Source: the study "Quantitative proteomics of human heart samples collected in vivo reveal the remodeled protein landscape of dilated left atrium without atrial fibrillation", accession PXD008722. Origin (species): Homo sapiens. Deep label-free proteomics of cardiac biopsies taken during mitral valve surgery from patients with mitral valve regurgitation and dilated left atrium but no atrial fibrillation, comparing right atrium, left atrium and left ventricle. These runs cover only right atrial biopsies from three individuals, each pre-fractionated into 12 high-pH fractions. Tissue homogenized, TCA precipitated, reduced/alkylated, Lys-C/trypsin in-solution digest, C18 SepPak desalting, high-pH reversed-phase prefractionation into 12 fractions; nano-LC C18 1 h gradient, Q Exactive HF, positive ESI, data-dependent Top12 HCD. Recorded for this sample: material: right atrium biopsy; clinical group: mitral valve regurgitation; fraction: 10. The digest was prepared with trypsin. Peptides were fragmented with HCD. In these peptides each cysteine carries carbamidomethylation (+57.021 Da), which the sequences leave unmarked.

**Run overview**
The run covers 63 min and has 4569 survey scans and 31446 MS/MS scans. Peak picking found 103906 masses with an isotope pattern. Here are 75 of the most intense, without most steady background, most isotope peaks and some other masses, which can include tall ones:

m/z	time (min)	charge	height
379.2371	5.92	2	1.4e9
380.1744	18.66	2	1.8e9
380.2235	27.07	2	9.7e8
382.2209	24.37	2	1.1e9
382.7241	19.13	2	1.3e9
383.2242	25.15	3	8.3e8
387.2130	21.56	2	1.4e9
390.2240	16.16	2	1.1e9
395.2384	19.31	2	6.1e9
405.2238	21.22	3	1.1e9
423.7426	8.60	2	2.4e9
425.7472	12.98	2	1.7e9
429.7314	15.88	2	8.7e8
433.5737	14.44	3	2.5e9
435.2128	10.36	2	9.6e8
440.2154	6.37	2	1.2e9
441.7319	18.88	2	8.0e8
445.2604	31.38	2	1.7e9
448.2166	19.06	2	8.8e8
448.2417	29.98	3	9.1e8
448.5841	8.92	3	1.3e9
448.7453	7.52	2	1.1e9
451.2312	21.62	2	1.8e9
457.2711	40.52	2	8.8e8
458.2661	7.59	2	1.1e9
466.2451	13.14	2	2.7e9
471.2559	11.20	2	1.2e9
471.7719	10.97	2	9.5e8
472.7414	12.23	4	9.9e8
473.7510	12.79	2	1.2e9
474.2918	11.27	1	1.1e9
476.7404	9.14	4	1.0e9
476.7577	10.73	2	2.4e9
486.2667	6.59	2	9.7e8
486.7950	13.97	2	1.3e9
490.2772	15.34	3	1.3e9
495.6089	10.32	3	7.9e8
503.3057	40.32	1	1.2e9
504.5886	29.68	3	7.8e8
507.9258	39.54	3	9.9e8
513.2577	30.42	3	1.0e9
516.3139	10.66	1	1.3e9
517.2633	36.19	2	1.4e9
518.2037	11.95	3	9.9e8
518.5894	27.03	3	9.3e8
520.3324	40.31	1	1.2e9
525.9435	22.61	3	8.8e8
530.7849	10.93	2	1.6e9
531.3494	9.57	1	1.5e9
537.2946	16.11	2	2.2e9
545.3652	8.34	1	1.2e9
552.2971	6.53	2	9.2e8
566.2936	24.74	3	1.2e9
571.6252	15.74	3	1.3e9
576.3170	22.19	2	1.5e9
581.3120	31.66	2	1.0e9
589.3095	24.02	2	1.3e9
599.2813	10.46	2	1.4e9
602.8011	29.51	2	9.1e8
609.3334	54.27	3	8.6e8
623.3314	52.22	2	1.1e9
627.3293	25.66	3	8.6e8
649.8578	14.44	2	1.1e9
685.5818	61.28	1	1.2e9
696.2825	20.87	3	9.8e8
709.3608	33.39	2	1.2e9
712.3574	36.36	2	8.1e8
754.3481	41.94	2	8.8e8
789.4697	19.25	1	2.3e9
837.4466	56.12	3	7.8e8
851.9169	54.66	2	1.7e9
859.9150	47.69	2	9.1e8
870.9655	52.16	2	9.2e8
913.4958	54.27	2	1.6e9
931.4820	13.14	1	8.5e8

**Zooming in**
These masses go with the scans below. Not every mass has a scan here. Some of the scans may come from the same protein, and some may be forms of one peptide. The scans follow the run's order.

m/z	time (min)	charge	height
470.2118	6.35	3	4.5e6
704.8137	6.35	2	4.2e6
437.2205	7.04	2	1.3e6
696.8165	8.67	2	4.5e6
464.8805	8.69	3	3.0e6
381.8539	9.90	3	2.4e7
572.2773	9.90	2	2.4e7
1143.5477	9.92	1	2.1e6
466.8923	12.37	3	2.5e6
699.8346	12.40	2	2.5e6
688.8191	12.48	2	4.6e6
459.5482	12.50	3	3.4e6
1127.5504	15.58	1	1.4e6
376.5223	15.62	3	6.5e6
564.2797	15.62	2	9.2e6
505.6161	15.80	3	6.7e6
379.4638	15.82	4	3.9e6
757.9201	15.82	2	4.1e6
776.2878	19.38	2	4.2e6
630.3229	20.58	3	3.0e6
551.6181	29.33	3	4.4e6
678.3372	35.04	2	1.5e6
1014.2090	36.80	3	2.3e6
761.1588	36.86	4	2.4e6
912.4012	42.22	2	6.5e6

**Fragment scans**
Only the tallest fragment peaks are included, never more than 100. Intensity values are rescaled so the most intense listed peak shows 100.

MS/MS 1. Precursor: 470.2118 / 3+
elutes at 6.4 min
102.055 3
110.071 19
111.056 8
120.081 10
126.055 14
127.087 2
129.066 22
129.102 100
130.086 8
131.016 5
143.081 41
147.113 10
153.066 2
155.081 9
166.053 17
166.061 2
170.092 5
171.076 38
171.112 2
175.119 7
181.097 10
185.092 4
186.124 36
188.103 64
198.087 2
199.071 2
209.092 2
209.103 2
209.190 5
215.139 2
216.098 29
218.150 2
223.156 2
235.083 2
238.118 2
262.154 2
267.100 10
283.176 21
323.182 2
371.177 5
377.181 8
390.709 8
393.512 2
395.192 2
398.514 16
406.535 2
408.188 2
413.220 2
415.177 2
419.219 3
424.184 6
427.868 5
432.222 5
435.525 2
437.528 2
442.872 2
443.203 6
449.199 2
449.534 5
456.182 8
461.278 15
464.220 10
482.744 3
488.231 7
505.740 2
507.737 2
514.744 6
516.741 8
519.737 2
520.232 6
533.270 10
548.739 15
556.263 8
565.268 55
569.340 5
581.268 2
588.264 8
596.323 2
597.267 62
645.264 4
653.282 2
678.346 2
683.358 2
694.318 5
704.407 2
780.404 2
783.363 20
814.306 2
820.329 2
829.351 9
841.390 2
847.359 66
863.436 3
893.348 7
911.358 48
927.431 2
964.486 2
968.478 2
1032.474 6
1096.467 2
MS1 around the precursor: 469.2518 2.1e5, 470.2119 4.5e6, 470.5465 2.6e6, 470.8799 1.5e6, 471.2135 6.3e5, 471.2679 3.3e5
Rank 1: NTPGKPM[Oxidation]REDTM[Oxidation]
Conf.: secure
Alternative assignments: none
Source protein: Dystrophin (DMD, P11532)
Annotation:
  102.055 immonium E
  166.053 y1+
  188.103 a2+
  198.087 b2-H2O+
  199.071 b2-NH3+
  216.098 b2+
  267.100 y2+
  283.176 PGK internal
  398.514 y10+++
  424.184 y7-CH4SO++
  456.182 y7++
  488.231 y8-CH4SO++
  505.740 b9-NH3++
  516.741 y9-CH4SO++
  520.232 y8++
  548.739 y9++
  565.268 y10-CH4SO++
  588.264 y10-H2O++
  597.267 y10++
  645.264 PM[Oxidation]RED internal
  814.306 y6+
  847.359 y7-CH4SO+
  893.348 y7-H2O+
  911.358 y7+
  1032.474 y9-CH4SO+
  1096.467 y9+

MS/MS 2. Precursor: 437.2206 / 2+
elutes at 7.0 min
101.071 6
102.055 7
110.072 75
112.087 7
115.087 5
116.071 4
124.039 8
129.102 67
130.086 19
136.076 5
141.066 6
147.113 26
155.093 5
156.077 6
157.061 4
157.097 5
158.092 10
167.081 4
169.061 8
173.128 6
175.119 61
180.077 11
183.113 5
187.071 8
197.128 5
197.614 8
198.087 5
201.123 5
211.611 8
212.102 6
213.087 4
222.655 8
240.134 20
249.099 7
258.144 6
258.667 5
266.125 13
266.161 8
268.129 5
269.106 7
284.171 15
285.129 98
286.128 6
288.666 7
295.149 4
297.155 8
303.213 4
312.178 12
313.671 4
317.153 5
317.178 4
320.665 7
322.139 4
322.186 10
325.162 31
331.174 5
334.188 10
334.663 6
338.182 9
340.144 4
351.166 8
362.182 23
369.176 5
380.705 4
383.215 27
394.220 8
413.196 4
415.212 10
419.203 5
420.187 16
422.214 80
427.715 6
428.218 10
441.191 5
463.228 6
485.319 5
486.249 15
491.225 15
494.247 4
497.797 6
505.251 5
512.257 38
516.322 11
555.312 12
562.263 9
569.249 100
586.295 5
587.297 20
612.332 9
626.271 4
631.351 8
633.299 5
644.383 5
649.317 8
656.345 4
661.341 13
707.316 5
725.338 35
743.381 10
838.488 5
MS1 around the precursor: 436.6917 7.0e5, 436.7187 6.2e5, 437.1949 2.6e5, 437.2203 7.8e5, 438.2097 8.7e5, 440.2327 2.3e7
Rank 1: [Gln->pyro-Glu]-QLHEAHR
Conf.: secure
Alternative assignments: none
Source protein: Dystrophin (DMD, P11532)
Annotation:
  101.071 immonium Q
  102.055 immonium E
  110.072 immonium H
  112.087 immonium R-NH3
  158.092 y1-NH3+
  175.119 y1+
  197.128 a2+
  295.149 y2-NH3+
  312.178 y2+
  325.162 y5++
  334.188 a3+
  362.182 b3+
  383.215 y3+
  428.218 precursor-H2O++
  463.228 a4+
  491.225 b4+
  494.247 y4-H2O+
  512.257 y4+
  562.263 b5+
  649.317 y5+

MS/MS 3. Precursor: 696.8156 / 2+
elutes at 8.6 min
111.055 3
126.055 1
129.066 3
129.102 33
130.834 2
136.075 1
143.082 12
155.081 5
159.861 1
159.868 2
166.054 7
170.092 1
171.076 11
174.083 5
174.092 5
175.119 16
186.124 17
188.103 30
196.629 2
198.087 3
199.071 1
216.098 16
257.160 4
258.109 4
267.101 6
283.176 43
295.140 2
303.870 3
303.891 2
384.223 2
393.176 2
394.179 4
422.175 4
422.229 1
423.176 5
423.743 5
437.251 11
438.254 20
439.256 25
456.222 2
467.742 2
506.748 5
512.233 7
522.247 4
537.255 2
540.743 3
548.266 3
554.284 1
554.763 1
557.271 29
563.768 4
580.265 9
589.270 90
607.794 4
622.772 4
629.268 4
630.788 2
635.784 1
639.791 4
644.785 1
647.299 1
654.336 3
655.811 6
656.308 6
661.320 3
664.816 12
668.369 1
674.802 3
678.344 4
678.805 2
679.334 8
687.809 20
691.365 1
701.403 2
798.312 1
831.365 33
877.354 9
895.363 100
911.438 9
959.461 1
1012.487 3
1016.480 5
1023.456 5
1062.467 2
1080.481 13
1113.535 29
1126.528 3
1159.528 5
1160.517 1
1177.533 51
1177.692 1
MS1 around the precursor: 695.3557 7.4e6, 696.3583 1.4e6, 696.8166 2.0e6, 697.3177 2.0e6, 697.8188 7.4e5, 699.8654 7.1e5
Relative to scan 1, the neutral mass is about 16.00 Da lighter. The peaks in common include that scan's b2+, y1+ and y2+. Moved by the same mass, divided by the ion's charge: that scan's y6+ to 798.312, y7+ to 895.363, y8++ to 512.233, y9+ to 1080.481, y9++ to 540.743.
Rank 1: NTPGKPMREDTM[Oxidation]
Conf.: secure
Alternative assignments: none
Source protein: Dystrophin (DMD, P11532)
Annotation:
  155.081 PG internal
  166.054 y1+
  186.124 GK internal
  188.103 a2+
  198.087 b2-H2O+
  199.071 b2-NH3+
  216.098 b2+
  267.101 y2+
  283.176 PGK internal
  295.140 b3-H2O+
  384.223 TPGK internal
  512.233 y8++
  540.743 y9++
  554.763 b10-H2O++
  557.271 y10-CH4SO++
  563.768 b10++
  580.265 y10-H2O++
  589.270 y10++
  607.794 y11-CH4SO++
  629.268 PMRED internal
  630.788 y11-H2O++
  639.791 y11++
  664.816 precursor-CH4SO++
  687.809 precursor-H2O++
  798.312 y6+
  831.365 y7-CH4SO+
  877.354 y7-H2O+
  895.363 y7+
  959.461 y8-CH4SO+
  1016.480 y9-CH4SO+
  1023.456 y8+
  1062.467 y9-H2O+
  1080.481 y9+
  1113.535 y10-CH4SO+
  1126.528 b10+
  1159.528 y10-H2O+
  1160.517 y10-NH3+
  1177.533 y10+

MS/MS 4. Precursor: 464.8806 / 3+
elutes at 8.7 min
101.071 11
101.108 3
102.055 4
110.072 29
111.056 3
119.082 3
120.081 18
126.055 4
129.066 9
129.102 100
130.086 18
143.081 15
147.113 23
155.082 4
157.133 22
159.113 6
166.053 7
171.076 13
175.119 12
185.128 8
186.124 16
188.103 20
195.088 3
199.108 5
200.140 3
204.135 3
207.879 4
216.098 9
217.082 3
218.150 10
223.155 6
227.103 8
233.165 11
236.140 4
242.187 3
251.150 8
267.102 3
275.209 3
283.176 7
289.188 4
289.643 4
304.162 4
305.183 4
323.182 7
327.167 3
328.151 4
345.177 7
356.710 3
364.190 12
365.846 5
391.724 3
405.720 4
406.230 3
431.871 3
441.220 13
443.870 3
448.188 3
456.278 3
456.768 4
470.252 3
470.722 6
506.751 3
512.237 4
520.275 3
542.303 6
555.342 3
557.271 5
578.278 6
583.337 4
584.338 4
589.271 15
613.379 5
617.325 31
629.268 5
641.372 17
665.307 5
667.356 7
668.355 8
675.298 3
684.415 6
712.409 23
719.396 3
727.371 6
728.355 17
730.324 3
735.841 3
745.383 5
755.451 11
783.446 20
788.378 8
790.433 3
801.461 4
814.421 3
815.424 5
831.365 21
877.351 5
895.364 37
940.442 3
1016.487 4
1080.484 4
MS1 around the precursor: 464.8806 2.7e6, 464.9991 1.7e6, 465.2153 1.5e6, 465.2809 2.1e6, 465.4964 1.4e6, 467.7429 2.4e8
The same neutral mass as scan 3, in a different charge state and at about the same time. Recurring here: that scan's b2+, y1+, y2+, y7+, y8++, y9+ and y10++.
Rank 1: NTPGKPMREDTM[Oxidation]
Conf.: probable
Alternative assignments: none
Source protein: Dystrophin (DMD, P11532)
Annotation:
  101.108 immonium K
  102.055 immonium E
  166.053 y1+
  188.103 a2+
  216.098 b2+
  267.102 y2+
  448.188 y7++
  512.237 y8++
  557.271 y10-CH4SO++
  589.271 y10++
  831.365 y7-CH4SO+
  877.351 y7-H2O+
  895.364 y7+
  1016.487 y9-CH4SO+
  1080.484 y9+

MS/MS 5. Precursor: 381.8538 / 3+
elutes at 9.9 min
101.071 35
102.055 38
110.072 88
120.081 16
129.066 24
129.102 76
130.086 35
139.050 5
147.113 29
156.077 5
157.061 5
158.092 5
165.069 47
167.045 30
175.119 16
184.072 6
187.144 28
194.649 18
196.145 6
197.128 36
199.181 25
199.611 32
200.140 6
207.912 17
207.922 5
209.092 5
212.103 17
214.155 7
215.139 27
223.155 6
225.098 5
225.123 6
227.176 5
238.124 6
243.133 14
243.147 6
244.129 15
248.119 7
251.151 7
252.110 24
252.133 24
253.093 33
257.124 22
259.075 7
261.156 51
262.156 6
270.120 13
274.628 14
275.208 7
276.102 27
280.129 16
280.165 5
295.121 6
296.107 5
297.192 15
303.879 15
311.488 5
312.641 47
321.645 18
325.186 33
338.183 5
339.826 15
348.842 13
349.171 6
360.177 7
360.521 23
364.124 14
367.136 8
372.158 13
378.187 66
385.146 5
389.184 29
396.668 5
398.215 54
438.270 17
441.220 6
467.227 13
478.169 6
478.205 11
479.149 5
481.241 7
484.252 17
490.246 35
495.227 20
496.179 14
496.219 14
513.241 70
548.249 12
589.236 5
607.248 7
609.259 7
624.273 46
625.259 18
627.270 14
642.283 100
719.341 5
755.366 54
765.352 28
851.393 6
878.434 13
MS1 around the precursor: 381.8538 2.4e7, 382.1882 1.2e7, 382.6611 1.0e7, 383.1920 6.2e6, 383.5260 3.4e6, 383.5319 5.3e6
Rank 1: M[Oxidation]QILEDHNK
Conf.: secure
Alternative assignments: none
Source protein: Dystrophin (DMD, P11532) (or a close relative)
Annotation:
  101.071 immonium Q
  102.055 immonium E
  110.072 immonium H
  129.102 y1-H2O+
  130.086 y1-NH3+
  147.113 y1+
  199.181 IL-CO internal
  199.611 y3++
  212.103 b2-CH4SO+
  215.139 LE-CO internal
  225.098 DH-CO internal
  225.123 LE-H2O internal
  227.176 IL internal
  243.133 LE internal
  243.147 y2-H2O+
  244.129 y2-NH3+
  248.119 y4-H2O++
  252.110 HN internal
  253.093 DH internal
  257.124 y4++
  259.075 b2-NH3+
  261.156 y2+
  276.102 b2+
  312.641 y5-H2O++
  321.645 y5++
  325.186 b3-CH4SO+
  360.521 precursor-CH4SO+++
  367.136 DHN internal
  372.158 b3-NH3+
  378.187 y6++
  389.184 b3+
  398.215 y3+
  438.270 b4-CH4SO+
  490.246 y8-NH3++
  495.227 y4-H2O+
  496.179 EDHN internal
  496.219 y4-NH3+
  513.241 y4+
  624.273 y5-H2O+
  625.259 y5-NH3+
  642.283 y5+
  755.366 y6+

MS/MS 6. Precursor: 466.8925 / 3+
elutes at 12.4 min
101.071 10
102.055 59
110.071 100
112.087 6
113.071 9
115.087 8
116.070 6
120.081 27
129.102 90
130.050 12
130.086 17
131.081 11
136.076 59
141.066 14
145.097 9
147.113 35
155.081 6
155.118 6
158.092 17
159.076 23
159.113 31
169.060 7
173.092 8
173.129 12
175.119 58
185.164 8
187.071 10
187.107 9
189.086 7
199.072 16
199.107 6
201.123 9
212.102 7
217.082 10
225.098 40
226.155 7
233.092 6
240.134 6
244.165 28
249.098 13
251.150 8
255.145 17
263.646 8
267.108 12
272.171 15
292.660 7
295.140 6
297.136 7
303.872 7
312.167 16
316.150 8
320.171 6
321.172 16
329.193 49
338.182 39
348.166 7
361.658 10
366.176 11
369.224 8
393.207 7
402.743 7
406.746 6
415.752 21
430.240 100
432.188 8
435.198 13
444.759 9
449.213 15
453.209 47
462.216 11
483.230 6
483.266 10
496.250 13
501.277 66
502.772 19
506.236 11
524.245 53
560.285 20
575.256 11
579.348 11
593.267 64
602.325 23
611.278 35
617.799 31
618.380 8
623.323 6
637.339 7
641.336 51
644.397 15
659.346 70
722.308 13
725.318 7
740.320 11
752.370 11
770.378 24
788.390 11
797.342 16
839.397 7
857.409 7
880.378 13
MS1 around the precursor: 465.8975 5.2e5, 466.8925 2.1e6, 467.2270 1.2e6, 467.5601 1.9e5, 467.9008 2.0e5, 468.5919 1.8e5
Rank 1: HSLDASQ[Deamidated]GTATGPR
Conf.: secure
Alternative assignments: none
Source protein: Pyruvate dehydrogenase protein X component, mitochondrial (PDHX, O00330)
Annotation:
  110.071 immonium H
  112.087 immonium R-NH3
  131.081 AS-CO internal
  141.066 AS-H2O internal
  145.097 TA-CO internal
  155.081 GP internal
  158.092 y1-NH3+
  159.076 AS internal
  173.092 TA internal
  173.129 SL-CO internal
  175.119 y1+
  187.071 DA internal
  189.086 SQ[Deamidated]-CO internal
  199.072 SQ[Deamidated]-H2O internal
  201.123 SL internal
  217.082 SQ[Deamidated] internal
  225.098 b2+
  255.145 y2-NH3+
  272.171 y2+
  292.660 y6-H2O++
  297.136 b6-H2O++
  312.167 y3-NH3+
  316.150 SLD internal
  320.171 b3-H2O+
  321.172 y7-H2O++
  329.193 y3+
  338.182 b3+
  361.658 b7-H2O++
  430.240 y4+
  435.198 b4-H2O+
  453.209 b4+
  483.266 y5-H2O+
  496.250 a5+
  501.277 y5+
  506.236 b5-H2O+
  524.245 b5+
  593.267 b6-H2O+
  602.325 y6+
  611.278 b6+
  641.336 y7-H2O+
  659.346 y7+
  722.308 b7-H2O+
  740.320 b7+
  770.378 y8-H2O+
  788.390 y8+
  797.342 b8+
  857.409 y9-H2O+
  880.378 b9-H2O+

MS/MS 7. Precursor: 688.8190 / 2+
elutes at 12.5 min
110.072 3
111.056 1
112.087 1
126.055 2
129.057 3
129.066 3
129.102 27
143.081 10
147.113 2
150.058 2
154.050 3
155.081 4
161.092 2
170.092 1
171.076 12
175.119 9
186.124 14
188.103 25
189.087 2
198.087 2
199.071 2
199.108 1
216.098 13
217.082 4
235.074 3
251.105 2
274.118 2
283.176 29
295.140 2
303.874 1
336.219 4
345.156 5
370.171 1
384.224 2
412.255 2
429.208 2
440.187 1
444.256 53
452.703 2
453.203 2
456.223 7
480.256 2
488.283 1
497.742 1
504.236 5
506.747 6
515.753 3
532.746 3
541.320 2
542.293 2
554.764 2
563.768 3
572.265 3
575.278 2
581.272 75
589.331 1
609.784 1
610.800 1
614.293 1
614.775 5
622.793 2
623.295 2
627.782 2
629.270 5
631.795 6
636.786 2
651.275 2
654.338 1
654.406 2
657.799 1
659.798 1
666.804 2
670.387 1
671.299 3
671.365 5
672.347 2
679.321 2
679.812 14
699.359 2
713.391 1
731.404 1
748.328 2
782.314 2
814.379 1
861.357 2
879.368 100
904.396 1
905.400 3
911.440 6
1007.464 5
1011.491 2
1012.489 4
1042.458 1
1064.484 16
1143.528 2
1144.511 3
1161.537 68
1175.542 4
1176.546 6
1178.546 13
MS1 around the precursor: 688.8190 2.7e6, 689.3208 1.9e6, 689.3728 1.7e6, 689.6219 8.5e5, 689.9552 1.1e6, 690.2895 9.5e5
Compared with scan 3, the neutral mass is about 15.99 Da lighter. The peaks in common include scan 3's b2+ and b10++. Moved by the same mass: that scan's y1+ to 150.058, y2+ to 251.105, y6+ to 782.314, y7+ to 879.368, y8+ to 1007.464.
Rank 1: NTPGKPMREDTM
Conf.: secure
Alternative assignments: none
Source protein: Dystrophin (DMD, P11532)
Annotation:
  112.087 immonium R-NH3
  150.058 y1+
  155.081 PG internal
  186.124 GK internal
  188.103 a2+
  189.087 DT-CO internal
  198.087 b2-H2O+
  199.071 b2-NH3+
  199.108 TP internal
  216.098 b2+
  217.082 DT internal
  251.105 y2+
  283.176 PGK internal
  295.140 b3-H2O+
  370.171 b4+
  384.224 TPGK internal
  440.187 y7++
  480.256 b5-H2O+
  497.742 b9-NH3++
  504.236 y8++
  532.746 y9++
  554.764 b10-H2O++
  563.768 b10++
  572.265 y10-H2O++
  581.272 y10++
  614.293 b11++
  622.793 y11-H2O++
  623.295 y11-H2O++ 13C
  629.270 PMRED internal
  631.795 y11++
  651.275 y5+
  679.812 precursor-H2O++
  782.314 y6+
  861.357 y7-H2O+
  879.368 y7+
  1007.464 y8+
  1064.484 y9+
  1143.528 y10-H2O+
  1144.511 y10-NH3+
  1161.537 y10+

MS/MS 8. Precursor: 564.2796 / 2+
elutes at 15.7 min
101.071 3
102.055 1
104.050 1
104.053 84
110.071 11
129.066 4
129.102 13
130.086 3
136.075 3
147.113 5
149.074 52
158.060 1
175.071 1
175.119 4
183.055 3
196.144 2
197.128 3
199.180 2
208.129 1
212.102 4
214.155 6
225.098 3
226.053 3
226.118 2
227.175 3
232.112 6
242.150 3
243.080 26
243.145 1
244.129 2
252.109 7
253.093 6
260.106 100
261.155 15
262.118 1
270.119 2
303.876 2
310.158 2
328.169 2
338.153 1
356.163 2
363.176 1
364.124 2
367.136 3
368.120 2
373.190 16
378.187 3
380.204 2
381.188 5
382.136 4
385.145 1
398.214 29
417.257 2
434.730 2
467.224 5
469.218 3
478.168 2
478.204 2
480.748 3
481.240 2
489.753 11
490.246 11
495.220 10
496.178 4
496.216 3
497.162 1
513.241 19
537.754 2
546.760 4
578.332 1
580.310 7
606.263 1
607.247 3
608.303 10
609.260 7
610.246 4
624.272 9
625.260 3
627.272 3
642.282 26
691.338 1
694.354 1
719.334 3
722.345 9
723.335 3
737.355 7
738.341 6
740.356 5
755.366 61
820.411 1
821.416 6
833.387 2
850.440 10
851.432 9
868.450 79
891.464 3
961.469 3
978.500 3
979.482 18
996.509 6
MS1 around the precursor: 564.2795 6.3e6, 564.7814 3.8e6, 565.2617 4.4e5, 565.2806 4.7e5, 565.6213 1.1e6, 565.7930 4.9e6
Compared with scan 5, the neutral mass is about 15.99 Da lighter. Recurring here: that scan's y1+, y2+, y3+, y4+, y5+, y6+ and y6++. Moved by the same mass: scan 5's b2+ to 260.106, b3+ to 373.190.
Rank 1: MQILEDHNK
Conf.: secure
Alternative assignments: none
Source protein: Dystrophin (DMD, P11532) (or a close relative)
Annotation:
  101.071 immonium Q
  102.055 immonium E
  104.053 immonium M
  110.071 immonium H
  129.102 y1-H2O+
  130.086 y1-NH3+
  147.113 y1+
  199.180 IL-CO internal
  214.155 QI-CO internal
  225.098 DH-CO internal
  227.175 IL internal
  232.112 a2+
  242.150 QI internal
  243.080 b2-NH3+
  243.145 y2-H2O+
  244.129 y2-NH3+
  252.109 HN internal
  253.093 DH internal
  260.106 b2+
  261.155 y2+
  356.163 b3-NH3+
  364.124 EDH-H2O internal
  367.136 DHN internal
  373.190 b3+
  378.187 y6++
  380.204 y3-H2O+
  381.188 y3-NH3+
  382.136 EDH internal
  398.214 y3+
  434.730 y7++
  489.753 y8-H2O++
  490.246 y8-NH3++
  495.220 LEDH internal
  496.178 EDHN internal
  496.216 y4-NH3+
  513.241 y4+
  624.272 y5-H2O+
  625.260 y5-NH3+
  642.282 y5+
  737.355 y6-H2O+
  738.341 y6-NH3+
  755.366 y6+
  850.440 y7-H2O+
  851.432 y7-NH3+
  868.450 y7+
  978.500 y8-H2O+
  979.482 y8-NH3+
  996.509 y8+

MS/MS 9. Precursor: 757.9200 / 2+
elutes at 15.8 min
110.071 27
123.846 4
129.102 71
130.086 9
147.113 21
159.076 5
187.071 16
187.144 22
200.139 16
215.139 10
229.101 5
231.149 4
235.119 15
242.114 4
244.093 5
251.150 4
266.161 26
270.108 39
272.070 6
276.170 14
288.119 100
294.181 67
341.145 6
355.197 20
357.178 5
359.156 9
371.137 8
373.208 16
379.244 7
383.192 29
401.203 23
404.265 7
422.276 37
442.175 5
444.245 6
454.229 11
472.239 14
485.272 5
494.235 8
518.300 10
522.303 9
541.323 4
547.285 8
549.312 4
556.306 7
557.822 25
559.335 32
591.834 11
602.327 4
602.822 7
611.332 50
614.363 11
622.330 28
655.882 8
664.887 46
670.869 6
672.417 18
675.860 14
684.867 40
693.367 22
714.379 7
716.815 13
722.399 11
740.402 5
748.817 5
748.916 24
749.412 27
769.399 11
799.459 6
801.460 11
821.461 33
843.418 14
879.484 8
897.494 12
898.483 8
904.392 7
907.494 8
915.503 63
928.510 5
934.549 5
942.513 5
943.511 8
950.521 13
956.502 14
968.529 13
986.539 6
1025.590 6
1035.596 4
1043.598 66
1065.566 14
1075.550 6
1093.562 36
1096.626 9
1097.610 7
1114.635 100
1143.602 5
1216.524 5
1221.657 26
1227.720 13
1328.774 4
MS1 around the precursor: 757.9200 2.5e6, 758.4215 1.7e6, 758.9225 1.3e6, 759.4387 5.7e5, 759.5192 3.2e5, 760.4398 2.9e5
Rank 1: ADTIAKNELHKFK
Conf.: secure
Alternative assignments: none
Source protein: Septin-11 (SEPTIN11, Q9NVA2)
Annotation:
  110.071 immonium H
  129.102 y1-H2O+
  130.086 y1-NH3+
  147.113 y1+
  159.076 a2+
  187.071 b2+
  187.144 TI-CO internal
  200.139 AK internal
  215.139 TI internal
  244.093 NE internal
  251.150 LH internal
  266.161 HK internal
  270.108 b3-H2O+
  276.170 y2-H2O+
  288.119 b3+
  294.181 y2+
  357.178 NEL internal
  373.208 a4+
  379.244 LHK internal
  383.192 b4-H2O+
  401.203 b4+
  404.265 y3-H2O+
  422.276 y3+
  444.245 a5+
  454.229 b5-H2O+
  472.239 b5+
  485.272 KNEL internal
  494.235 NELH internal
  522.303 y8++
  541.323 y4-H2O+
  547.285 b10++
  549.312 y9-NH3++
  557.822 y9++
  559.335 y4+
  602.327 b11-H2O++
  602.822 b11-NH3++
  611.332 b11++
  614.363 y10++
  655.882 y11-H2O++
  664.887 y11++
  672.417 y5+
  675.860 b12-H2O++
  684.867 b12++
  714.379 b7+
  722.399 y12++
  748.916 precursor-H2O++
  749.412 precursor-NH3++
  801.460 y6+
  843.418 b8+
  897.494 y7-H2O+
  898.483 y7-NH3+
  915.503 y7+
  928.510 a9+
  956.502 b9+
  1025.590 y8-H2O+
  1043.598 y8+
  1065.566 a10+
  1075.550 b10-H2O+
  1093.562 b10+
  1096.626 y9-H2O+
  1097.610 y9-NH3+
  1114.635 y9+
  1221.657 b11+
  1227.720 y10+
  1328.774 y11+

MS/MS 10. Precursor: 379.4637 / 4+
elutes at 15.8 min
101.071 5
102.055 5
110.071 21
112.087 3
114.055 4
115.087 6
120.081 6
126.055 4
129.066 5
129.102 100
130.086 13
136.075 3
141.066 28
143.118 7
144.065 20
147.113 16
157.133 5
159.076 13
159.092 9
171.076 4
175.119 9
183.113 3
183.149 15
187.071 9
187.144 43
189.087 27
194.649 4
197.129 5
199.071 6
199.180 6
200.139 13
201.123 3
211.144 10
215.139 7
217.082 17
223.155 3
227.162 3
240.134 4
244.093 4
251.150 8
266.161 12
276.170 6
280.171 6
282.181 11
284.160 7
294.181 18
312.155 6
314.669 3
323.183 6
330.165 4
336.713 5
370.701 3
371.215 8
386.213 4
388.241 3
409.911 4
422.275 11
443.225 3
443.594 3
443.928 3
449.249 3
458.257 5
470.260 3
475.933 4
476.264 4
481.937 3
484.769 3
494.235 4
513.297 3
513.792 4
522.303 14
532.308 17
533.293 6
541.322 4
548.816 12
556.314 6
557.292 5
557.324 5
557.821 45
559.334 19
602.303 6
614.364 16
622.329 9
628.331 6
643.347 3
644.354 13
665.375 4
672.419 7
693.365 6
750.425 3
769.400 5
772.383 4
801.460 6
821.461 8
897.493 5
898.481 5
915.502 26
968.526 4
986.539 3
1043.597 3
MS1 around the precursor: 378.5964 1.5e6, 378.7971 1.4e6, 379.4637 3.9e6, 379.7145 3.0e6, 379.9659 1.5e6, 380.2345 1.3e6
Same neutral mass as scan 9, in a different charge state and at about the same time. Shared peaks include scan 9's y4+, y5+, y6+, y7+, y8+, y8++, y9++ and y10++.
Rank 1: ADTIAKNELHKFK
Conf.: secure
Alternative assignments: none
Source protein: Septin-11 (SEPTIN11, Q9NVA2)
Annotation:
  102.055 immonium E
  110.071 immonium H
  120.081 immonium F
  129.102 y1-H2O+
  130.086 y1-NH3+
  147.113 y1+
  159.076 a2+
  187.071 b2+
  276.170 y2-H2O+
  280.171 y4++
  294.181 y2+
  312.155 DTI-H2O internal
  330.165 DTI internal
  336.713 y5++
  409.911 y10+++
  422.275 y3+
  443.225 AKNE internal
  443.594 y11+++
  443.928 y11+++ 13C
  449.249 y7-H2O++
  458.257 y7++
  481.937 y12+++
  494.235 NELH internal
  513.297 y8-H2O++
  513.792 y8-NH3++
  522.303 y8++
  541.322 y4-H2O+
  548.816 y9-H2O++
  557.821 y9++
  559.334 y4+
  614.364 y10++
  672.419 y5+
  801.460 y6+
  897.493 y7-H2O+
  898.481 y7-NH3+
  915.502 y7+
  1043.597 y8+

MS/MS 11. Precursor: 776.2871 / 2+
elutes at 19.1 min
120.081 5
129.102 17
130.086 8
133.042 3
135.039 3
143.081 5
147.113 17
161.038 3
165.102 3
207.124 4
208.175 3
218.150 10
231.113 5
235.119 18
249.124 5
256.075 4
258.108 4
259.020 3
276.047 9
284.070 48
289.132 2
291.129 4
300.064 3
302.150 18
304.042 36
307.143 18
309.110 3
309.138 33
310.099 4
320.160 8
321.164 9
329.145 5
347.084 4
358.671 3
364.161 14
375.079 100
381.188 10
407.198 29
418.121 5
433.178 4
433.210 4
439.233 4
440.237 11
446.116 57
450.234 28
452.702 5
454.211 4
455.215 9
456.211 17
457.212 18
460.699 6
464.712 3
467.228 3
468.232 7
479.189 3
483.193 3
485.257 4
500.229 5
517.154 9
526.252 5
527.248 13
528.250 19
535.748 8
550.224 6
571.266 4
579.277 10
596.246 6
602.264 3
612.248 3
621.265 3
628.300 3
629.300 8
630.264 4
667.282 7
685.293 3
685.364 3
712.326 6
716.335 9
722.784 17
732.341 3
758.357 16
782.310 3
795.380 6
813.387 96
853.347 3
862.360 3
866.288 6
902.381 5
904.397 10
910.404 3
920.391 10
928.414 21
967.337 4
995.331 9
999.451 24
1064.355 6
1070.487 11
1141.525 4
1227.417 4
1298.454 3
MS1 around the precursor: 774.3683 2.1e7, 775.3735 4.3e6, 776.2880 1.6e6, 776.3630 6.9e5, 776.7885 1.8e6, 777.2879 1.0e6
Rank 1: none found

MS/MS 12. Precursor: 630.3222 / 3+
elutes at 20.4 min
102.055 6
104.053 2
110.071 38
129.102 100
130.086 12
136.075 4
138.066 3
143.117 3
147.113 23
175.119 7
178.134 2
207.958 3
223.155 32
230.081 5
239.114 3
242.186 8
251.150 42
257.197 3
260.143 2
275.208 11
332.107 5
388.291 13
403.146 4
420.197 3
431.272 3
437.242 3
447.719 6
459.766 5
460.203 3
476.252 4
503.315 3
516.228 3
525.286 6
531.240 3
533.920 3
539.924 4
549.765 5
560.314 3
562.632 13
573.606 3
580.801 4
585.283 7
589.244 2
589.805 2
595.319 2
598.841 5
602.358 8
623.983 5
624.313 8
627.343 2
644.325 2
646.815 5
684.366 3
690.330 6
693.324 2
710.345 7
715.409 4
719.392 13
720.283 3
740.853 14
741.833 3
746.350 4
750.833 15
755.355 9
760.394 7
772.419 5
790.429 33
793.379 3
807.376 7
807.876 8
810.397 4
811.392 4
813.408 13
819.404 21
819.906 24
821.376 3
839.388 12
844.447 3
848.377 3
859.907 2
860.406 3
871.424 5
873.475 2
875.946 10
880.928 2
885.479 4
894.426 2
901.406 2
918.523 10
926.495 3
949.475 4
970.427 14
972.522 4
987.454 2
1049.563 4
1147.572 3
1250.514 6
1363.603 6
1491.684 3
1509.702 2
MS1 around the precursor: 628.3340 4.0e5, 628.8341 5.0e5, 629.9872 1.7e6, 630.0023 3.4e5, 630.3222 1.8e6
Rank 1: none found

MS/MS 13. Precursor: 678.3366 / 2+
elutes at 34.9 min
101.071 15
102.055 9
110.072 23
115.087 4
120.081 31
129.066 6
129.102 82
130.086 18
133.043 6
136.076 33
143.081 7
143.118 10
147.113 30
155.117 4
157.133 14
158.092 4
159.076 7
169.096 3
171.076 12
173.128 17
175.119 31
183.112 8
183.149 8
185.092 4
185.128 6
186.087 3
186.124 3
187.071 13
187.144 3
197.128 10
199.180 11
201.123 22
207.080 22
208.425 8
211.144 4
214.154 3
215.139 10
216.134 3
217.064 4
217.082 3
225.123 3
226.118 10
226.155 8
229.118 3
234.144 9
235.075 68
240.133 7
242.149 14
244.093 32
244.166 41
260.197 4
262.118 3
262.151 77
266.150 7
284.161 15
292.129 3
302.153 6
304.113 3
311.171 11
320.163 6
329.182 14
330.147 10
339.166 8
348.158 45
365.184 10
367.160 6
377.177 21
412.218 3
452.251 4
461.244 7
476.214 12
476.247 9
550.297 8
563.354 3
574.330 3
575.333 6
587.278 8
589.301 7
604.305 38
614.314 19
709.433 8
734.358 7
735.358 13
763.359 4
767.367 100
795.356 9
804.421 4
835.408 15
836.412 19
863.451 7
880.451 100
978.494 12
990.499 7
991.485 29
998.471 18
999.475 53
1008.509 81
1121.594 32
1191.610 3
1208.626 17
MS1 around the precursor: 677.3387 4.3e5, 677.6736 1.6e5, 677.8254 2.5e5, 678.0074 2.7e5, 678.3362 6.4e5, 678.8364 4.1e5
Rank 1: M[Oxidation]SLQLYQVDSR
Conf.: secure
Alternative assignments: none
Source protein: 5'-AMP-activated protein kinase catalytic subunit alpha-1 (PRKAA1, Q13131)
Annotation:
  101.071 immonium Q
  136.076 immonium Y
  158.092 y1-NH3+
  171.076 b2-CH4SO+
  173.128 SL-CO internal
  175.119 y1+
  183.112 SL-H2O internal
  201.123 SL internal
  207.080 a2+
  214.154 LQ-CO internal
  217.064 b2-H2O+
  235.075 b2+
  242.149 LQ internal
  262.151 y2+
  284.161 b3-CH4SO+
  292.129 YQ internal
  311.171 SLQ-H2O internal
  320.163 a3+
  329.182 SLQ internal
  330.147 b3-H2O+
  348.158 b3+
  377.177 y3+
  412.218 b4-CH4SO+
  476.214 b4+
  476.247 y4+
  587.278 y5-NH3+
  589.301 b5+
  604.305 y5+
  734.358 b6-H2O+
  767.367 y6+
  880.451 y7+
  990.499 y8-H2O+
  991.485 y8-NH3+
  1008.509 y8+
  1121.594 y9+
  1208.626 y10+

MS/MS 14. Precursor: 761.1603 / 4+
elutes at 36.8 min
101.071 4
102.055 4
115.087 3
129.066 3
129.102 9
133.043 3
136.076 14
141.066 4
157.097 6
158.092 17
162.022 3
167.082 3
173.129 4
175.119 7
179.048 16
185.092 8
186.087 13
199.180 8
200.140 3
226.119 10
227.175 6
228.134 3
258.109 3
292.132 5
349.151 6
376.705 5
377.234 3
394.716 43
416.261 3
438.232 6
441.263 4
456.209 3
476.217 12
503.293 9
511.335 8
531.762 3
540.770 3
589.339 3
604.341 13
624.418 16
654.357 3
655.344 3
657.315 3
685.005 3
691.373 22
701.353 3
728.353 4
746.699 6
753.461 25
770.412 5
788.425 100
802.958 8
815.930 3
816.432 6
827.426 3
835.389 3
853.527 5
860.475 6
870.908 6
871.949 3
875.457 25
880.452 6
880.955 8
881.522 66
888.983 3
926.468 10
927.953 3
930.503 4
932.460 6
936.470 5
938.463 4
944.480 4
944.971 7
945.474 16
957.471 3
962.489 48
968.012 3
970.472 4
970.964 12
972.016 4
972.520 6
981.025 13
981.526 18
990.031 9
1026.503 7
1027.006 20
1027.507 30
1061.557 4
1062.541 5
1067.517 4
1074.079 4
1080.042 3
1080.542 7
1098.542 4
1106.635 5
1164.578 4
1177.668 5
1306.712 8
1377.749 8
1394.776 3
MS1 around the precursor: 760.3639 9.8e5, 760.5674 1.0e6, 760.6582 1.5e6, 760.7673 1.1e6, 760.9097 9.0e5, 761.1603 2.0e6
Rank 1: LRQLLEQPQAEAKVN[Deamidated]GTTVSSPSTSLQR via the M+2 peak
Conf.: probable
Alternative assignments: none
Source protein: Dystrophin (DMD, P11532)
Annotation:
  101.071 immonium Q
  102.055 immonium E
  157.097 SP-CO internal
  158.092 y1-NH3+
  167.082 SP-H2O internal
  175.119 y1+
  185.092 SP internal
  199.180 LL-CO internal
  200.140 AK internal
  226.119 QP internal
  227.175 LL internal
  258.109 EQ internal
  377.234 b6++
  394.716 y7++
  416.261 y3+
  438.232 y8++
  441.263 b7++
  503.293 y4+
  511.335 b4+
  589.339 b10++
  604.341 y5+
  624.418 b5+
  691.373 y6+
  753.461 b6+
  770.412 y7-H2O+
  788.425 y7+
  802.958 b14++
  853.527 a7+
  860.475 b15++
  875.457 y8+
  881.522 b7+
  888.983 b16++
  930.503 b17-H2O++
  944.480 y9-H2O+
  962.489 y9+
  981.025 b18-H2O++
  981.526 b18-NH3++
  990.031 b18++
  1061.557 y10+
  1074.079 b20-H2O++
  1080.042 y21++
  1080.542 y21++ 13C
  1106.635 b9+
  1177.668 b10+
  1306.712 b11+
  1377.749 b12+

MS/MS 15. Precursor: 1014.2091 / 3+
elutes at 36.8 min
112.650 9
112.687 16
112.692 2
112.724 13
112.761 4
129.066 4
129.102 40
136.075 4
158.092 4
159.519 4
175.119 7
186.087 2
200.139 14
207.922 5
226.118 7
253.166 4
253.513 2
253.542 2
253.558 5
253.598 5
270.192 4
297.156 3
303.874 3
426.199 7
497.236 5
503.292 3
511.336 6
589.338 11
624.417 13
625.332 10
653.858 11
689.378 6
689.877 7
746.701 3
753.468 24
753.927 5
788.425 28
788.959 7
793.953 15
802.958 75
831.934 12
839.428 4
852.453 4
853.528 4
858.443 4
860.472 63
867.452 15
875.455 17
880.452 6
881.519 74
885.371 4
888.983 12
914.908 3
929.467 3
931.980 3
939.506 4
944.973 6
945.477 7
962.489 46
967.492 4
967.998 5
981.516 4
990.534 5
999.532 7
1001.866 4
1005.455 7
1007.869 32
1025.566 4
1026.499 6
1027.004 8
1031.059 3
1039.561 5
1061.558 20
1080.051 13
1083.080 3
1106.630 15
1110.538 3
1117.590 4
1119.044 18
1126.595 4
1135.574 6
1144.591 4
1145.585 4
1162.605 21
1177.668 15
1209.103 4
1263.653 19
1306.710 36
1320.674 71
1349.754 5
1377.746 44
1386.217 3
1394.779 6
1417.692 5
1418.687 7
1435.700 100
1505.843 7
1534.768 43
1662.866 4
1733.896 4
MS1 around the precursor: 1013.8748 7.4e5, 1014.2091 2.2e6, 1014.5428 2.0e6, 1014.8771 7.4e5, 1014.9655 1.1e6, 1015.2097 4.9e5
Rank 1: LRQLLEQPQAEAKVN[Deamidated]GTTVSSPSTSLQR via the M+1 peak
Conf.: probable
Alternative assignments: none
Source protein: Dystrophin (DMD, P11532)
Annotation:
  158.092 y1-NH3+
  175.119 y1+
  200.139 AK internal
  226.118 QP internal
  253.166 b2-NH3+
  270.192 b2+
  297.156 PQA internal
  426.199 PQAE internal
  497.236 PQAEA internal
  503.292 y4+
  511.336 b4+
  589.338 b10++
  624.417 b5+
  625.332 PQAEAK internal
  653.858 b11++
  689.378 b12++
  689.877 b12++ 13C
  753.468 b6+
  788.425 y7+
  793.953 b14-H2O++
  802.958 b14++
  831.934 y16++
  853.528 a7+
  860.472 b15++
  867.452 y17++
  875.455 y8+
  881.519 b7+
  888.983 b16++
  931.980 y18++
  939.506 b17++
  962.489 y9+
  967.492 y19++
  967.998 y19++ 13C
  981.516 b18-NH3++
  1007.869 precursor-H2O+++
  1031.059 b19-NH3++
  1039.561 b19++
  1061.558 y10+
  1080.051 y21++
  1083.080 b20++
  1106.630 b9+
  1117.590 b21-H2O++
  1126.595 b21++
  1135.574 y22-NH3++
  1144.591 y11-H2O+
  1145.585 y11-NH3+
  1162.605 y11+
  1177.668 b10+
  1263.653 y12+
  1306.710 b11+
  1320.674 y13+
  1349.754 a12+
  1377.746 b12+
  1417.692 y14-H2O+
  1418.687 y14-H2O+ 13C
  1435.700 y14+
  1505.843 b13+
  1534.768 y15+
  1662.866 y16+
  1733.896 y17+

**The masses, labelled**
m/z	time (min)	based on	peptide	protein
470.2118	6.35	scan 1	NTPGKPM[Oxidation]REDTM[Oxidation]	DMD
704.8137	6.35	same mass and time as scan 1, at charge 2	NTPGKPM[Oxidation]REDTM[Oxidation]	DMD
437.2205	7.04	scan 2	[Gln->pyro-Glu]-QLHEAHR	DMD
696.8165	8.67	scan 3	NTPGKPMREDTM[Oxidation]	DMD
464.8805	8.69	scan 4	NTPGKPMREDTM[Oxidation]	DMD
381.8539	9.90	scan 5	M[Oxidation]QILEDHNK	DMD (or a close relative)
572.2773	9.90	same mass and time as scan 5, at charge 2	M[Oxidation]QILEDHNK	DMD (or a close relative)
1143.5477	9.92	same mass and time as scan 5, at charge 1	M[Oxidation]QILEDHNK	DMD (or a close relative)
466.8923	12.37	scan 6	HSLDASQ[Deamidated]GTATGPR	PDHX
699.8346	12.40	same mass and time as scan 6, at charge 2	HSLDASQ[Deamidated]GTATGPR	PDHX
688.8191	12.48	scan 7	NTPGKPMREDTM	DMD
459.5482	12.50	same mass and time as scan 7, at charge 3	NTPGKPMREDTM	DMD
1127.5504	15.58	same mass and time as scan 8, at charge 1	MQILEDHNK	DMD (or a close relative)
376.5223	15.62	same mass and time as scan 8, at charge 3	MQILEDHNK	DMD (or a close relative)
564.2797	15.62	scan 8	MQILEDHNK	DMD (or a close relative)
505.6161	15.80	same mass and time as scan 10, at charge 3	ADTIAKNELHKFK	SEPTIN11
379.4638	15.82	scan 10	ADTIAKNELHKFK	SEPTIN11
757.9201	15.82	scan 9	ADTIAKNELHKFK	SEPTIN11
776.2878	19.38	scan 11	not assigned	-
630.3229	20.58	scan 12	not assigned	-
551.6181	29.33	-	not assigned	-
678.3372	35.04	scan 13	M[Oxidation]SLQLYQVDSR	PRKAA1
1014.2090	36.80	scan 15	LRQLLEQPQAEAKVN[Deamidated]GTTVSSPSTSLQR via the M+1 peak	DMD
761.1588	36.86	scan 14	LRQLLEQPQAEAKVN[Deamidated]GTTVSSPSTSLQR via the M+2 peak	DMD
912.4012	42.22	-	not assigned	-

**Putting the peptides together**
- Scans 1, 2, 3, 4, 5, 7, 8, 14 and 15: 4 peptides of Dystrophin (DMD, P11532). These scans cover residues 3037-3043, 3576-3584, 3593-3620 and 3674-3685 of its 3685 residues. 1 of the peptides could also come from a close relative.